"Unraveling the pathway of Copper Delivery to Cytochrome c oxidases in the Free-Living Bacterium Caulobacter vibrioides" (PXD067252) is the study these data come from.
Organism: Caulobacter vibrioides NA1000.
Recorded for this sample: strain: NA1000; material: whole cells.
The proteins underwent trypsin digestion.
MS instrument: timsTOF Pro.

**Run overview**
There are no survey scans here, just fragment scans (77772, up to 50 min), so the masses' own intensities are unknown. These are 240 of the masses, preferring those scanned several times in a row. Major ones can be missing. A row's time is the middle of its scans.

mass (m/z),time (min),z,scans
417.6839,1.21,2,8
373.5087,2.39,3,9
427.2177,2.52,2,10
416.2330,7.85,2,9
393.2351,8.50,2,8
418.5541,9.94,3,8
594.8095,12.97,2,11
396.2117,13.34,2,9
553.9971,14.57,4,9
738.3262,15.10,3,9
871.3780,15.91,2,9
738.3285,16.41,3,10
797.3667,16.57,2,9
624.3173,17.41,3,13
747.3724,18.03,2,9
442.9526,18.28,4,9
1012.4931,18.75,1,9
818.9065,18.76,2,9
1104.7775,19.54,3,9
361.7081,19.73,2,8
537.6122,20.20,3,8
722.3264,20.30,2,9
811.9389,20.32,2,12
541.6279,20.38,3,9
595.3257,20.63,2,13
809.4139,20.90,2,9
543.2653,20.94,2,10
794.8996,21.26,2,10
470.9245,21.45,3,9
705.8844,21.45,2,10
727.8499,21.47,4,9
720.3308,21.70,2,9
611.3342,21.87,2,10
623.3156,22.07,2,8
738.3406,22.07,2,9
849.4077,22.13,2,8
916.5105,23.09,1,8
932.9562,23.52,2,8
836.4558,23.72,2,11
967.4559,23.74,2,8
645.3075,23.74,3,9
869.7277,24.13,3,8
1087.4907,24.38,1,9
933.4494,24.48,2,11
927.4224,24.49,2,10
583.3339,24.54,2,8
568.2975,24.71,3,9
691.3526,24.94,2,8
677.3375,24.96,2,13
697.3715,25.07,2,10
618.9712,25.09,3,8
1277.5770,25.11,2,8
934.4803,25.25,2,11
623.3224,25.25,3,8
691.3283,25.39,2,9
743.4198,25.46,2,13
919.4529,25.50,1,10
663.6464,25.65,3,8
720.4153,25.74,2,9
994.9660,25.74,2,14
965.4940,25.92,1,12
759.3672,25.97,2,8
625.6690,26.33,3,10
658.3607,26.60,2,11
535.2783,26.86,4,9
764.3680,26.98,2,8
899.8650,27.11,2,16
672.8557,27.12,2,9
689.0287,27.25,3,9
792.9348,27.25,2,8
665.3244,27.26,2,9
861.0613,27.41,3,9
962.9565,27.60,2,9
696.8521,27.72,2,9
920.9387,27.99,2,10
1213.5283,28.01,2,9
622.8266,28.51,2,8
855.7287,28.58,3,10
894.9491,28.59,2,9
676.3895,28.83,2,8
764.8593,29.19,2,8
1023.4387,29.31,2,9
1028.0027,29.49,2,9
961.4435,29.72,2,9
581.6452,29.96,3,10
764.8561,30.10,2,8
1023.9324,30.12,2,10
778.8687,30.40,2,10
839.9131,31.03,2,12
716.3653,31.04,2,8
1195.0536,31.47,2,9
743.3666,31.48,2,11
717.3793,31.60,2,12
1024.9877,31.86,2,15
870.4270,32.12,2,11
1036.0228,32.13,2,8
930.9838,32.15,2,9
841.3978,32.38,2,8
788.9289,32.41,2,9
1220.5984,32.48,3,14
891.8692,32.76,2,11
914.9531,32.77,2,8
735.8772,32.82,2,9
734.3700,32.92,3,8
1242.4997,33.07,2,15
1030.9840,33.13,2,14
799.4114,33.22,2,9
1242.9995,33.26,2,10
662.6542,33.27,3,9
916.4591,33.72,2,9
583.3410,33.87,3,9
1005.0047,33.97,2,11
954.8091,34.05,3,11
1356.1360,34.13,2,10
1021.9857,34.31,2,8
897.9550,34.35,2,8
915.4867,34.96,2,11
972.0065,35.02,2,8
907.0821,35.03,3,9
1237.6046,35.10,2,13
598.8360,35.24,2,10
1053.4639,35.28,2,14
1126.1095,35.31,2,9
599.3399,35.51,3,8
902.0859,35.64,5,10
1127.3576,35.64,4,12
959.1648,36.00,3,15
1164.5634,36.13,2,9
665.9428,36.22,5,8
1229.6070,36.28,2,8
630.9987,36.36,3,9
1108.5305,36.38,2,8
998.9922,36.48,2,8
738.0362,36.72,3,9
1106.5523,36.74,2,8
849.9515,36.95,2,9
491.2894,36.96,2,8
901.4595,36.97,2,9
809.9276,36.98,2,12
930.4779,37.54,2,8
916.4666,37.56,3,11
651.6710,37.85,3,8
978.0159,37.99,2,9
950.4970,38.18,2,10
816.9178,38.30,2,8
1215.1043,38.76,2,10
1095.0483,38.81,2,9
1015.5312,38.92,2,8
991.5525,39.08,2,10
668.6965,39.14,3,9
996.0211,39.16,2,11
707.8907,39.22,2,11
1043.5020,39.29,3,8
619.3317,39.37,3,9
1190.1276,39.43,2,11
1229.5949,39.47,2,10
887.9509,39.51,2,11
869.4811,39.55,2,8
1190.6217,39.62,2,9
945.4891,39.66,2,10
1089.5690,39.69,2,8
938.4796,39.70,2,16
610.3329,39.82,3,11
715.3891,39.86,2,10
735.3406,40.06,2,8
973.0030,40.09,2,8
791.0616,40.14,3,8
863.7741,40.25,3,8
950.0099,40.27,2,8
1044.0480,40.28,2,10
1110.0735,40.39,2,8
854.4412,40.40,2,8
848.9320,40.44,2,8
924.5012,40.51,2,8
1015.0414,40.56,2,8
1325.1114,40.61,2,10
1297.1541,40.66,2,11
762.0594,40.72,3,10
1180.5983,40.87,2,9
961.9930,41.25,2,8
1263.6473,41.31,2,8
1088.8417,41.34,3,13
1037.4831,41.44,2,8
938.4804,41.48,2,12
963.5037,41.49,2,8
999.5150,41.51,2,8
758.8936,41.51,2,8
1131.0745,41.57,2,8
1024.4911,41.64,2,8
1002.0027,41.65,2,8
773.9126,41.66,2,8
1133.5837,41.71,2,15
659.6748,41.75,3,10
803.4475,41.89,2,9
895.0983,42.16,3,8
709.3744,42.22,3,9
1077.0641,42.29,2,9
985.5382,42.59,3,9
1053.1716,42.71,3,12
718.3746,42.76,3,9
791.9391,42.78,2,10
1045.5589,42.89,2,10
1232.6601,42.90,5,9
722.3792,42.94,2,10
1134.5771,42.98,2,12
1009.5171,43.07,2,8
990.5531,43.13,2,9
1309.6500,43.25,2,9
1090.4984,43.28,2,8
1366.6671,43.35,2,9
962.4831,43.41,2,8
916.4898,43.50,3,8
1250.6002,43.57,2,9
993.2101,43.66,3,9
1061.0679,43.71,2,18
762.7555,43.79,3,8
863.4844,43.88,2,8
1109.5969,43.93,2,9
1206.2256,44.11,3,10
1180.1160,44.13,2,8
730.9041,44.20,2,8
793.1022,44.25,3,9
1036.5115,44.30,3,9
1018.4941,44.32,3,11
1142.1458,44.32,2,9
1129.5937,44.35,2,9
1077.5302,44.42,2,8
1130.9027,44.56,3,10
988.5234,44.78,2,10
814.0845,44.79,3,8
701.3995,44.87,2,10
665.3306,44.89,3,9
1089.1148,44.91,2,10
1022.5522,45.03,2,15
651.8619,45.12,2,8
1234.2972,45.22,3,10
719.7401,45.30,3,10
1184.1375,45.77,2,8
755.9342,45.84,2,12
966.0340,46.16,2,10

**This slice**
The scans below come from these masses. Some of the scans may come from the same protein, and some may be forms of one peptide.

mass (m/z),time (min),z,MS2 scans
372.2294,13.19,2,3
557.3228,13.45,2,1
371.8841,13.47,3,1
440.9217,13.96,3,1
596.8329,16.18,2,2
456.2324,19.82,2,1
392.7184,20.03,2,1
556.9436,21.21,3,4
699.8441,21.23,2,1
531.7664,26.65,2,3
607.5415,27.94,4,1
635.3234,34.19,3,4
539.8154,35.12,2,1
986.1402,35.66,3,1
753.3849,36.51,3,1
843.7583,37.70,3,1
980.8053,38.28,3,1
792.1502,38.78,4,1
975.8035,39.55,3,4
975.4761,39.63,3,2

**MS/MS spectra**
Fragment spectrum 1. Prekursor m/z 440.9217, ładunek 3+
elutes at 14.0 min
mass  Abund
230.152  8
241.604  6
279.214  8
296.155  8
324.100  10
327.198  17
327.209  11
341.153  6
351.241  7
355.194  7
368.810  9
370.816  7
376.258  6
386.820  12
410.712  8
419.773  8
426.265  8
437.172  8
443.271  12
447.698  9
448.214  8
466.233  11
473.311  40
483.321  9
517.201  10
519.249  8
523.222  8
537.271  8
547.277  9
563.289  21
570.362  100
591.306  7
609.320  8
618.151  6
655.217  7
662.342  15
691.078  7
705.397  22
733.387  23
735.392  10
Ion assignments: 376.26 [y3], 473.31 [y4], 570.36 [y5], 466.23 [b4-H2O], 563.29 [b5-H2O], 662.34 [b6-H2O], 733.39 [b7-H2O], 230.15 [internal-TK]
Call: EPEKPVAPPTKK, probability 0.90
Source protein: ABC transporter ATP-binding protein (CCNA_01769, A0A0H3C913)

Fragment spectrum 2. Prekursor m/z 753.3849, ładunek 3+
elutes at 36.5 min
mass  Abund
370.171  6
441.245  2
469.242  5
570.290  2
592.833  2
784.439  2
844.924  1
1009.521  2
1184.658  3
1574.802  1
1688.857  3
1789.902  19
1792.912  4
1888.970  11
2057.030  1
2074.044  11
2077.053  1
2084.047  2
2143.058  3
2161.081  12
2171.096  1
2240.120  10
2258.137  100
Ion assignments: 784.44 [y8], 1184.66 [y11], 592.83 [y11^2], 1574.80 [y14], 1688.86 [y15], 844.92 [y15^2], 1789.90 [y16], 1888.97 [y17], 2074.04 [y19], 2161.08 [y20], 370.17 [b4], 469.24 [b5], 570.29 [b6], 2084.05 [b20], 2057.03 [y19-NH3], 2143.06 [y20-H2O], 441.25 [a5], 2258.14 [prec]
Call: PSGQVTNNFEIMRPGVGLADR, probability 0.90
Source protein: Alkyl hydroperoxide reductase C (CCNA_03012, A0A0H3CDP2)

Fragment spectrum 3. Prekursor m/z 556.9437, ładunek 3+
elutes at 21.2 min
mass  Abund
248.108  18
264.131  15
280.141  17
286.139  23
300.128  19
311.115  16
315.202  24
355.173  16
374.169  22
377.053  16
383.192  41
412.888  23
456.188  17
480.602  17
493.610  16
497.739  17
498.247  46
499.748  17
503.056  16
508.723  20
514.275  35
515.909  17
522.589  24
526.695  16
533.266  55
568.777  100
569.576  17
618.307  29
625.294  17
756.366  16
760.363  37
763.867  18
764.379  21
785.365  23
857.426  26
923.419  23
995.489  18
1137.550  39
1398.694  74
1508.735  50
Ion assignments: 315.20 [y3], 760.36 [y7], 857.43 [y8], 497.74 [y9^2], 568.78 [y11^2], 618.31 [y12^2], 1398.69 [y13], 763.87 [y14^2], 533.27 [b5], 1508.74 [y14-H2O], 280.14 [internal-AAH], 286.14 [internal-GEV], 383.19 [internal-PGEV]
Call: AAQYVAAHPGEVC(+57.02)PAK, probability 0.99
Source protein: Alkyl hydroperoxide reductase C (CCNA_03012, A0A0H3CDP2)

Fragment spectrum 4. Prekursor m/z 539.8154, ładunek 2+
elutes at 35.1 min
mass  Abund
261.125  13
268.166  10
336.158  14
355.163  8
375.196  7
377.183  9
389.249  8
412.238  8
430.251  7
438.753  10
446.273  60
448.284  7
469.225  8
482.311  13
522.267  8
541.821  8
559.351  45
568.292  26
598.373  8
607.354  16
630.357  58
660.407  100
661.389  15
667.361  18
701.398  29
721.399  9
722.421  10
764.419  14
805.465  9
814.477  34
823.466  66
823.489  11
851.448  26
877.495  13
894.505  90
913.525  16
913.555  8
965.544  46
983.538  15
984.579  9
Ion assignments: 389.25 [y3], 446.27 [y4], 559.35 [y5], 660.41 [y6], 823.47 [y7], 412.24 [y7^2], 894.51 [y8], 965.54 [y9], 805.47 [y7-H2O], 438.75 [y8-H2O^2], 336.16 [internal-AYT]
Call: LAAYTLGLTR, probability 0.99
Source protein: Proline hydroxylase (CCNA_02573, A0A0H3C9F8)

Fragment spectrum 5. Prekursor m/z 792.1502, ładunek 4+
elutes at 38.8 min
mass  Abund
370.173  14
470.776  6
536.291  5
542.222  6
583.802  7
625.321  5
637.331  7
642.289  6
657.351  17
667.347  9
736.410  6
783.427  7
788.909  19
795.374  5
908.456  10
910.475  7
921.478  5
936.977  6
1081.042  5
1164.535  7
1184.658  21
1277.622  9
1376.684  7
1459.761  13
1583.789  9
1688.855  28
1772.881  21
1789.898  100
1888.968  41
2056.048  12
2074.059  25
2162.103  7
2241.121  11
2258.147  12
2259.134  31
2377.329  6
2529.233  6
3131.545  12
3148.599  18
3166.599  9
Against scan 2, the neutral mass is about 907.44 Da heavier. Recurring here: that scan's y11, y15, y16, y17 and y19. Shifted by that mass: that scan's b4 to 1277.62 (b12 here), b5 to 1376.68 (b13 here).
Ion assignments: 470.78 [y9^2], 536.29 [y10^2], 1184.66 [y11], 657.35 [y12^2], 1688.86 [y15], 1789.90 [y16], 1888.97 [y17], 2074.06 [y19], 1081.04 [y20^2], 2258.15 [y21], 2529.23 [y24], 637.33 [b5], 736.41 [b6], 908.46 [b8], 1277.62 [b12], 1376.68 [b13], 1772.88 [y16-NH3], 2056.05 [y19-H2O], 2241.12 [y21-NH3], 370.17 [internal-PSGQ], 2259.13 [y21 isotope]
Call: IKYTMVGDPSGQVTNNFEIMRPGVGLADR, probability 0.90
Source protein: Alkyl hydroperoxide reductase C (CCNA_03012, A0A0H3CDP2)

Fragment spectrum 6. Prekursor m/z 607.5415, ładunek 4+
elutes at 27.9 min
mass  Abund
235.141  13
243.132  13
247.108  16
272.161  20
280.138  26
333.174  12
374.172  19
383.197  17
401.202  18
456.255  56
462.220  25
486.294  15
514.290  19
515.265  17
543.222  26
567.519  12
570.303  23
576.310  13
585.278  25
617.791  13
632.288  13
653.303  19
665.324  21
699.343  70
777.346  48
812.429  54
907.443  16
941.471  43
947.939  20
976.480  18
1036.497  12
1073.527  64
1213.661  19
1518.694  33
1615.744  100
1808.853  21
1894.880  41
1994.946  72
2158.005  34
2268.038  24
Compared with scan 3, this peptide measures about 758.33 Da heavier. Moved by the same mass, divided by the ion's charge: scan 3's y3 to 1073.53 (y9 here), y7 to 1518.69 (y13 here), y8 to 1615.74 (y14 here), y11^2 to 947.94 (y17^2 here).
Ion assignments: 333.17 [y3], 462.22 [y4], 777.35 [y6], 976.48 [y8], 1073.53 [y9], 1518.69 [y13], 1615.74 [y14], 1894.88 [y17], 947.94 [y17^2], 632.29 [y17^3], 665.32 [y18^3], 2268.04 [y20-NH3], 515.27 [b5-H2O], 543.22 [internal-PGEVC(+57.02)]
Call: AAQYVAAHPGEVC(+57.02)PAKWEEGEK, probability 0.90
Source protein: Alkyl hydroperoxide reductase C (CCNA_03012, A0A0H3CDP2)

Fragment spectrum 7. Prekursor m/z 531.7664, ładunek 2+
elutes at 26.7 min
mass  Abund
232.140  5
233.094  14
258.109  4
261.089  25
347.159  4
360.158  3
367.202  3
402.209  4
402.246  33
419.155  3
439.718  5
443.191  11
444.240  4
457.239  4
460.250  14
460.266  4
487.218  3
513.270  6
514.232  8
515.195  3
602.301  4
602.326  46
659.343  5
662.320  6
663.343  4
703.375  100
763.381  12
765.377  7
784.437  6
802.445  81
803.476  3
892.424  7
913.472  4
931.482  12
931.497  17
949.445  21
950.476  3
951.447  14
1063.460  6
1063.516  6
Ion assignments: 232.14 [y2], 402.25 [y4], 602.33 [y6], 703.38 [y7], 802.45 [y8], 931.48 [y9], 261.09 [b2], 360.16 [b3], 513.27 [y5-H2O], 784.44 [y8-H2O], 913.47 [y9-H2O], 457.24 [y9-H2O^2], 443.19 [b4-H2O], 514.23 [b5-H2O], 233.09 [a2], 258.11 [internal-AEG]
Call: MEVTAEGIGR, probability 0.99
Source protein: Alkyl hydroperoxide reductase C (CCNA_03012, A0A0H3CDP2)

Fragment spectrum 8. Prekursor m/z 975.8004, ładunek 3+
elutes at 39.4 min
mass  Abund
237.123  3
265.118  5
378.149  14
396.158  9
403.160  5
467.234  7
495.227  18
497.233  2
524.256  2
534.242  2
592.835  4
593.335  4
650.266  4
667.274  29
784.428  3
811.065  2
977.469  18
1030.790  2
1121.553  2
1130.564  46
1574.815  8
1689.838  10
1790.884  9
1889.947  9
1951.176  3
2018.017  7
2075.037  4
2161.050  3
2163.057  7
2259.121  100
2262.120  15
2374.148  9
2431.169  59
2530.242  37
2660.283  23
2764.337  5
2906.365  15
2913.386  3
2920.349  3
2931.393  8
Compared with scan 2, this peptide measures about 667.25 Da heavier. Shared peaks include that scan's y8, y11^2 and y14.
Ion assignments: 784.43 [y8], 592.84 [y11^2], 1574.82 [y14], 1689.84 [y15], 1790.88 [y16], 1889.95 [y17], 2018.02 [y18], 2075.04 [y19], 2259.12 [y21], 2374.15 [y22], 2431.17 [y23], 2530.24 [y24], 265.12 [b2], 396.16 [b3], 495.23 [b4], 667.27 [b6], 1121.55 [y21-NH3^2], 378.15 [b3-H2O], 534.24 [b5-H2O], 237.12 [a2], 467.23 [a4], 593.34 [y11^2 isotope]
Call: YTMVGDPSGQVTN(+0.98)NFEIMRPGVGLADR, probability 0.90; else YTMVGDPSGQVTNN(+0.98)FEIMRPGVGLADR, probability 0.05
Positional isomers that this scan does not fully resolve.
Source protein: Alkyl hydroperoxide reductase C (CCNA_03012, A0A0H3CDP2)

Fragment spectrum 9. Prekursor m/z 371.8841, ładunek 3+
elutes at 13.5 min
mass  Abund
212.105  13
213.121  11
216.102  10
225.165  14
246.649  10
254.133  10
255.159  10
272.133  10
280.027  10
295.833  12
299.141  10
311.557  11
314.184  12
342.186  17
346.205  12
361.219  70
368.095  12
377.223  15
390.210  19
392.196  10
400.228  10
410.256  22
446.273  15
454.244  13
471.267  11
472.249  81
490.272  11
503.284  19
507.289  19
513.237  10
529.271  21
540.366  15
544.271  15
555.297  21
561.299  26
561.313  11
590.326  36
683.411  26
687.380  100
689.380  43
Ion assignments: 361.22 [y3], 590.33 [y5], 687.38 [y6], 377.22 [b7^2], 471.27 [y4-H2O], 472.25 [y4-NH3], 507.29 [b5-NH3]
Call: QAVKPTQVSR, probability 0.90
Source protein: ABC transporter ATP-binding protein (CCNA_01769, A0A0H3C913)

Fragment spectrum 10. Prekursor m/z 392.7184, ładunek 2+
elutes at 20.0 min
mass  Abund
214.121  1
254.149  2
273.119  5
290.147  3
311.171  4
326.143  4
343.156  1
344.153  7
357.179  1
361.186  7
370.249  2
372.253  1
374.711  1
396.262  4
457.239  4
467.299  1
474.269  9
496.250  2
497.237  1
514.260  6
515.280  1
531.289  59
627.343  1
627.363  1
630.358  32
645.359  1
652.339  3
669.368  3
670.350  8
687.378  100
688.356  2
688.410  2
Ion assignments: 290.15 [y2], 361.19 [y3], 474.27 [y4], 531.29 [y5], 630.36 [y6], 687.38 [y7], 254.15 [b3], 311.17 [b4], 273.12 [y2-NH3], 344.15 [y3-NH3], 457.24 [y4-NH3], 514.26 [y5-NH3], 669.37 [y7-H2O], 670.35 [y7-NH3], 214.12 [internal-GVG], 357.18 [internal-GLAD]
Call: PGVGLADR, probability 0.99
Source protein: Alkyl hydroperoxide reductase C (CCNA_03012, A0A0H3CDP2)

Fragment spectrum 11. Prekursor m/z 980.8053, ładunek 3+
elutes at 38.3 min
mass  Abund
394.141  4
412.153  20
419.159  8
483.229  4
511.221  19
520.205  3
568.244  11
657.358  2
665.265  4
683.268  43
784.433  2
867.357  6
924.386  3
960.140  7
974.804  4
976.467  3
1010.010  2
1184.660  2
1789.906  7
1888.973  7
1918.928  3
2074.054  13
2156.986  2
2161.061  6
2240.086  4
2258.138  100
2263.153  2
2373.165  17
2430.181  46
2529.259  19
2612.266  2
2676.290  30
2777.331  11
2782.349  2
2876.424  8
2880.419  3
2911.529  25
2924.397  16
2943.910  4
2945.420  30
Against scan 5, the neutral mass is about 225.18 Da lighter. Recurring here: that scan's y11, y12^2, y16, y17, y19, y21 and y24. Shifted by that mass: scan 5's b5 to 412.15 (b3 here), b6 to 511.22 (b4 here), b8 to 683.27 (b6 here).
Ion assignments: 784.43 [y8], 1184.66 [y11], 657.36 [y12^2], 1789.91 [y16], 1888.97 [y17], 2074.05 [y19], 2258.14 [y21], 2373.17 [y22], 2430.18 [y23], 2529.26 [y24], 2676.29 [y25], 2777.33 [y26], 412.15 [b3], 511.22 [b4], 568.24 [b5], 683.27 [b6], 867.36 [b8], 924.39 [b9], 2156.99 [b19], 394.14 [b3-H2O], 665.27 [b6-H2O], 483.23 [a4], 974.80 [prec-H2O^3], 419.16 [internal-M(+15.99)VGD]
Call: YTM(+15.99)VGDPSGQVTNNFEIMRPGVGLADR, probability 0.99
Source protein: Alkyl hydroperoxide reductase C (CCNA_03012, A0A0H3CDP2)

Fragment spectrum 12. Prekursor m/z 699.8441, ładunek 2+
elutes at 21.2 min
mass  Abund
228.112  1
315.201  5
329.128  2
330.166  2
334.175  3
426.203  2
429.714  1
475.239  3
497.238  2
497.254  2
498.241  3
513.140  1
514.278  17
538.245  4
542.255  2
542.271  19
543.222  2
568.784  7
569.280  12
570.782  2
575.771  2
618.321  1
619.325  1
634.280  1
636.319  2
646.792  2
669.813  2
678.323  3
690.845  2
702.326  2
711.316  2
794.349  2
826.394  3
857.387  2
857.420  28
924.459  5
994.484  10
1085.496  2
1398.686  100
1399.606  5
Relative to scan 3, this peptide measures about 270.14 Da lighter. Recurring here: that scan's y3, y8, y11^2 and y12^2.
Ion assignments: 315.20 [y3], 475.24 [y4], 857.42 [y8], 994.48 [y9], 568.78 [y11^2], 618.32 [y12^2], 334.18 [b3], 542.27 [b5], 924.46 [b9], 678.32 [b7-H2O], 514.28 [a5], 690.85 [prec-H2O^2], 1398.69 [prec], 329.13 [internal-C(+57.02)PA], 543.22 [internal-PGEVC(+57.02)]
Call: YVAAHPGEVC(+57.02)PAK, probability 0.99
Source protein: Alkyl hydroperoxide reductase C (CCNA_03012, A0A0H3CDP2)

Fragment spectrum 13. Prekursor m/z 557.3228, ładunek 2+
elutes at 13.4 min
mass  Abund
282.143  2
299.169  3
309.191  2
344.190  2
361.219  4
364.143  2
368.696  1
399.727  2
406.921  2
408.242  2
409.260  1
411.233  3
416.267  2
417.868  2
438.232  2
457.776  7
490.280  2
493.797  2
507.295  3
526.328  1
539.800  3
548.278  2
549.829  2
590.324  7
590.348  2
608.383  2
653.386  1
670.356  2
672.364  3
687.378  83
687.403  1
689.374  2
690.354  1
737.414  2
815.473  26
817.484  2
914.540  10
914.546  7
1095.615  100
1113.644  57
Same neutral mass as scan 9, at another charge and at about the same time. Shared peaks include scan 9's y3, y5 and y6.
Ion assignments: 361.22 [y3], 590.32 [y5], 687.38 [y6], 344.19 [y6^2], 815.47 [y7], 408.24 [y7^2], 914.54 [y8], 457.78 [y8^2], 299.17 [b3], 670.36 [y6-NH3], 399.73 [y7-NH3^2], 282.14 [b3-NH3], 409.26 [b4-H2O], 507.30 [b5-NH3]
Call: QAVKPTQVSR, probability 0.99
Source protein: ABC transporter ATP-binding protein (CCNA_01769, A0A0H3C913)

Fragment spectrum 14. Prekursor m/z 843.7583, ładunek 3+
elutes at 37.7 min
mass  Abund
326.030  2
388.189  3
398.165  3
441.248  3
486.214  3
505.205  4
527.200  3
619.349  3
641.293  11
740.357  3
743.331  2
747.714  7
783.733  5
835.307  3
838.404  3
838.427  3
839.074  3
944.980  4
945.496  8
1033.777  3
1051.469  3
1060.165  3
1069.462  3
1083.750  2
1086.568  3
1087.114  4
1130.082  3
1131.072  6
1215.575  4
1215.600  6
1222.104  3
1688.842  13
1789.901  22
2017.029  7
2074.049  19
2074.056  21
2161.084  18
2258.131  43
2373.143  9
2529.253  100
Compared with scan 2, the neutral mass is about 271.12 Da heavier. Recurring here: scan 2's y15, y16, y19 and y20. Moved by the same mass: scan 2's b4 to 641.29 (b7 here), b5 to 740.36 (b8 here).
Ion assignments: 1688.84 [y15], 1789.90 [y16], 944.98 [y17^2], 2017.03 [y18], 2074.05 [y19], 2161.08 [y20], 2258.13 [y21], 2373.14 [y22], 1215.60 [y23^2], 641.29 [b7], 740.36 [b8], 2529.25 [prec], 505.21 [internal-NNFE]
Call: VGDPSGQVTNNFEIMRPGVGLADR, probability 0.90
Source protein: Alkyl hydroperoxide reductase C (CCNA_03012, A0A0H3CDP2)

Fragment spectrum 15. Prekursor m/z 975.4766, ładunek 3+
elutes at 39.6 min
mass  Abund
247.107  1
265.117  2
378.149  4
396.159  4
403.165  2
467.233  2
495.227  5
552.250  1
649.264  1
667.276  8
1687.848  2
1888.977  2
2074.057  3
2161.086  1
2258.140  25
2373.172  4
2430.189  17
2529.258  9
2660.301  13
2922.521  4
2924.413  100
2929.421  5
Relative to scan 8, this peptide measures about 0.97 Da lighter. The peaks in common include scan 8's b2, b3, b4 and b6. Moved by the same mass: that scan's y17 to 1888.98, y19 to 2074.06, y21 to 2258.14, y22 to 2373.17, y23 to 2430.19.
Ion assignments: 1888.98 [y17], 2074.06 [y19], 2161.09 [y20], 2258.14 [y21], 2373.17 [y22], 2430.19 [y23], 2529.26 [y24], 2660.30 [y25], 265.12 [b2], 396.16 [b3], 495.23 [b4], 552.25 [b5], 667.28 [b6], 247.11 [b2-H2O], 378.15 [b3-H2O], 649.26 [b6-H2O], 467.23 [a4], 2924.41 [prec], 403.17 [internal-MVGD]
Call: YTMVGDPSGQVTNNFEIMRPGVGLADR, probability 0.90
Source protein: Alkyl hydroperoxide reductase C (CCNA_03012, A0A0H3CDP2)

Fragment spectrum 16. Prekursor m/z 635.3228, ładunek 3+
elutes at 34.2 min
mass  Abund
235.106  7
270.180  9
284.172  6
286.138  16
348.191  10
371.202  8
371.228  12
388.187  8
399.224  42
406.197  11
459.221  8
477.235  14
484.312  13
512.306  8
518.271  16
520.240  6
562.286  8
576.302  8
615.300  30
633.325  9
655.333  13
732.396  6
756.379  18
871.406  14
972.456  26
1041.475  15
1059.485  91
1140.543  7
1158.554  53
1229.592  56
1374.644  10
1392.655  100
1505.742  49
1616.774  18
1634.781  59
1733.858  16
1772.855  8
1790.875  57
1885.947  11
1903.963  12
Ion assignments: 284.17 [y2], 371.20 [y3], 518.27 [y4], 655.33 [y5], 756.38 [y6], 871.41 [y7], 972.46 [y8], 1059.49 [y9], 1158.55 [y10], 1229.59 [y11], 615.30 [y11^2], 1392.66 [y12], 1505.74 [y13], 1634.78 [y14], 1733.86 [y15], 1790.88 [y16], 270.18 [b3], 399.22 [b4], 512.31 [b5], 1041.48 [y9-H2O], 1140.54 [y10-H2O], 1374.64 [y12-H2O], 1616.77 [y14-H2O], 1772.86 [y16-H2O], 371.23 [a4], 484.31 [a5], 1903.96 [prec], 235.11 [internal-YA], 286.14 [internal-GVE], 348.19 [internal-IYA], 388.19 [internal-EIY-H2O], 406.20 [internal-EIY], 477.24 [internal-EIYA]
Call: LGVEIYAVSTDTHFSHK, probability 0.99
Source protein: Alkyl hydroperoxide reductase C (CCNA_03012, A0A0H3CDP2)

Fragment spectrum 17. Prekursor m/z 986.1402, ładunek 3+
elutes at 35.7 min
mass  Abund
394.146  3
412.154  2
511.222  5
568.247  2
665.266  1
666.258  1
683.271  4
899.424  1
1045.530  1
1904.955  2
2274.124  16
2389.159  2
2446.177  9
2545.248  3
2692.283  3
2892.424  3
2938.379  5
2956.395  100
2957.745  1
Relative to scan 11, the neutral mass is about 16.00 Da heavier. Shared peaks include that scan's b3, b4, b5 and b6. Moved by the same mass: that scan's y17 to 1904.96, y21 to 2274.12, y22 to 2389.16, y23 to 2446.18, y24 to 2545.25.
Ion assignments: 1904.96 [y17], 1045.53 [y19^2], 2274.12 [y21], 2389.16 [y22], 2446.18 [y23], 2545.25 [y24], 2692.28 [y25], 412.15 [b3], 511.22 [b4], 568.25 [b5], 683.27 [b6], 394.15 [b3-H2O], 665.27 [b6-H2O], 2956.40 [prec]
Call: YTM(+15.99)VGDPSGQVTNNFEIM(+15.99)RPGVGLADR, probability 0.90
Source protein: Alkyl hydroperoxide reductase C (CCNA_03012, A0A0H3CDP2)

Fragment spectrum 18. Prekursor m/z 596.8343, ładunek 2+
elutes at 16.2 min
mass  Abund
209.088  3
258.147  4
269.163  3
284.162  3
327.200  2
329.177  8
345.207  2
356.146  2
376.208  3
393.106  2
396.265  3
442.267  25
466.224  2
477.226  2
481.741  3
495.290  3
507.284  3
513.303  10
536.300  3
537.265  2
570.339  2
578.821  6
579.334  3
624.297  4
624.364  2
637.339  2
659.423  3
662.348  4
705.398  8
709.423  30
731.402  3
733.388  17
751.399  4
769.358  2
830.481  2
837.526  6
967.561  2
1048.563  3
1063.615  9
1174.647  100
Ion assignments: 345.21 [y3], 442.27 [y4], 513.30 [y5], 709.42 [y7], 837.53 [y8], 1063.62 [y10], 356.15 [b3], 751.40 [b7], 376.21 [b7^2], 327.20 [y3-H2O], 495.29 [y5-H2O], 209.09 [b2-H2O], 466.22 [b4-H2O], 662.35 [b6-H2O], 733.39 [b7-H2O], 258.15 [internal-EK]
Call: EPEKPVAPPTK, probability 0.99
Source protein: ABC transporter ATP-binding protein (CCNA_01769, A0A0H3C913)

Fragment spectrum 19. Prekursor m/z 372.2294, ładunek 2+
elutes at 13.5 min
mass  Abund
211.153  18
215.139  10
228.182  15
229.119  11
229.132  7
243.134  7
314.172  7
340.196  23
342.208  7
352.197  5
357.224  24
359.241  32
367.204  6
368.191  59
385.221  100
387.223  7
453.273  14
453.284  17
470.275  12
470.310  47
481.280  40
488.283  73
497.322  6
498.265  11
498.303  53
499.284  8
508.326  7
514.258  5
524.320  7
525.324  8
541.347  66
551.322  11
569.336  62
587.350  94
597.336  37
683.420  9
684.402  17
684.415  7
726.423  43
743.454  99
Ion assignments: nothing assigned
Call: no reliable match

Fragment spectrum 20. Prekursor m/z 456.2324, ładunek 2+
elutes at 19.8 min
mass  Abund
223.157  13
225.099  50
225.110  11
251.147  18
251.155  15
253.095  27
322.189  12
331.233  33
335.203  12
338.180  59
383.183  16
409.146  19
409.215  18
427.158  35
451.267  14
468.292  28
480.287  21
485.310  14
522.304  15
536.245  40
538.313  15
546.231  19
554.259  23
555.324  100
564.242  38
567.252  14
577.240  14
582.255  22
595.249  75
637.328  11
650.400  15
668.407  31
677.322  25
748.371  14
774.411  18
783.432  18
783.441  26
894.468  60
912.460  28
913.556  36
Ion assignments: 485.31 [y5], 774.41 [y8], 253.10 [b2], 427.16 [b4], 595.25 [b6], 383.18 [b8^2], 468.29 [y5-NH3], 555.32 [y6-NH3], 409.15 [b4-H2O], 577.24 [b6-H2O], 225.10 [a2], 567.25 [a6]
Call: HDSSPAIGK, probability 0.98
Source protein: Alkyl hydroperoxide reductase C (CCNA_03012, A0A0H3CDP2)

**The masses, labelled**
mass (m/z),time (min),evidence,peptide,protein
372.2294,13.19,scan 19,unknown,-
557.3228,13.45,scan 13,QAVKPTQVSR,ABC transporter ATP-binding protein (A0A0H3C913)
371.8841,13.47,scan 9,QAVKPTQVSR,ABC transporter ATP-binding protein (A0A0H3C913)
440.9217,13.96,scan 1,EPEKPVAPPTKK,ABC transporter ATP-binding protein (A0A0H3C913)
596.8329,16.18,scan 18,EPEKPVAPPTK,ABC transporter ATP-binding protein (A0A0H3C913)
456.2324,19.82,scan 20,HDSSPAIGK,Alkyl hydroperoxide reductase C (A0A0H3CDP2)
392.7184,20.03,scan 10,PGVGLADR,Alkyl hydroperoxide reductase C (A0A0H3CDP2)
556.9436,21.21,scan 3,AAQYVAAHPGEVC(+57.02)PAK,Alkyl hydroperoxide reductase C (A0A0H3CDP2)
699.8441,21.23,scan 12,YVAAHPGEVC(+57.02)PAK,Alkyl hydroperoxide reductase C (A0A0H3CDP2)
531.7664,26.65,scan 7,MEVTAEGIGR,Alkyl hydroperoxide reductase C (A0A0H3CDP2)
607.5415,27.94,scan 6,AAQYVAAHPGEVC(+57.02)PAKWEEGEK,Alkyl hydroperoxide reductase C (A0A0H3CDP2)
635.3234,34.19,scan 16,LGVEIYAVSTDTHFSHK,Alkyl hydroperoxide reductase C (A0A0H3CDP2)
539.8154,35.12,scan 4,LAAYTLGLTR,Proline hydroxylase (A0A0H3C9F8)
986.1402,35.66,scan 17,YTM(+15.99)VGDPSGQVTNNFEIM(+15.99)RPGVGLADR,Alkyl hydroperoxide reductase C (A0A0H3CDP2)
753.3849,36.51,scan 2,PSGQVTNNFEIMRPGVGLADR,Alkyl hydroperoxide reductase C (A0A0H3CDP2)
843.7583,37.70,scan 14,VGDPSGQVTNNFEIMRPGVGLADR,Alkyl hydroperoxide reductase C (A0A0H3CDP2)
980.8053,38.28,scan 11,YTM(+15.99)VGDPSGQVTNNFEIMRPGVGLADR,Alkyl hydroperoxide reductase C (A0A0H3CDP2)
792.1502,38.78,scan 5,IKYTMVGDPSGQVTNNFEIMRPGVGLADR,Alkyl hydroperoxide reductase C (A0A0H3CDP2)
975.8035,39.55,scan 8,YTMVGDPSGQVTN(+0.98)NFEIMRPGVGLADR (site uncertain),Alkyl hydroperoxide reductase C (A0A0H3CDP2)
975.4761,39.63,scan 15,YTMVGDPSGQVTNNFEIMRPGVGLADR,Alkyl hydroperoxide reductase C (A0A0H3CDP2)

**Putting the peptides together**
- Scans 1, 9, 13 and 18: 3 peptides of ABC transporter ATP-binding protein (CCNA_01769, A0A0H3C913). These scans cover residues 523-544 of its 621 residues.
- Scans 2, 3, 5, 6, 7, 8, 10, 11, 12, 14, 15, 16, 17 and 20: 11 peptides of Alkyl hydroperoxide reductase C (CCNA_03012, A0A0H3CDP2). These scans cover residues 64-80, 83-120, 134-143 and 154-175 of its 187 residues.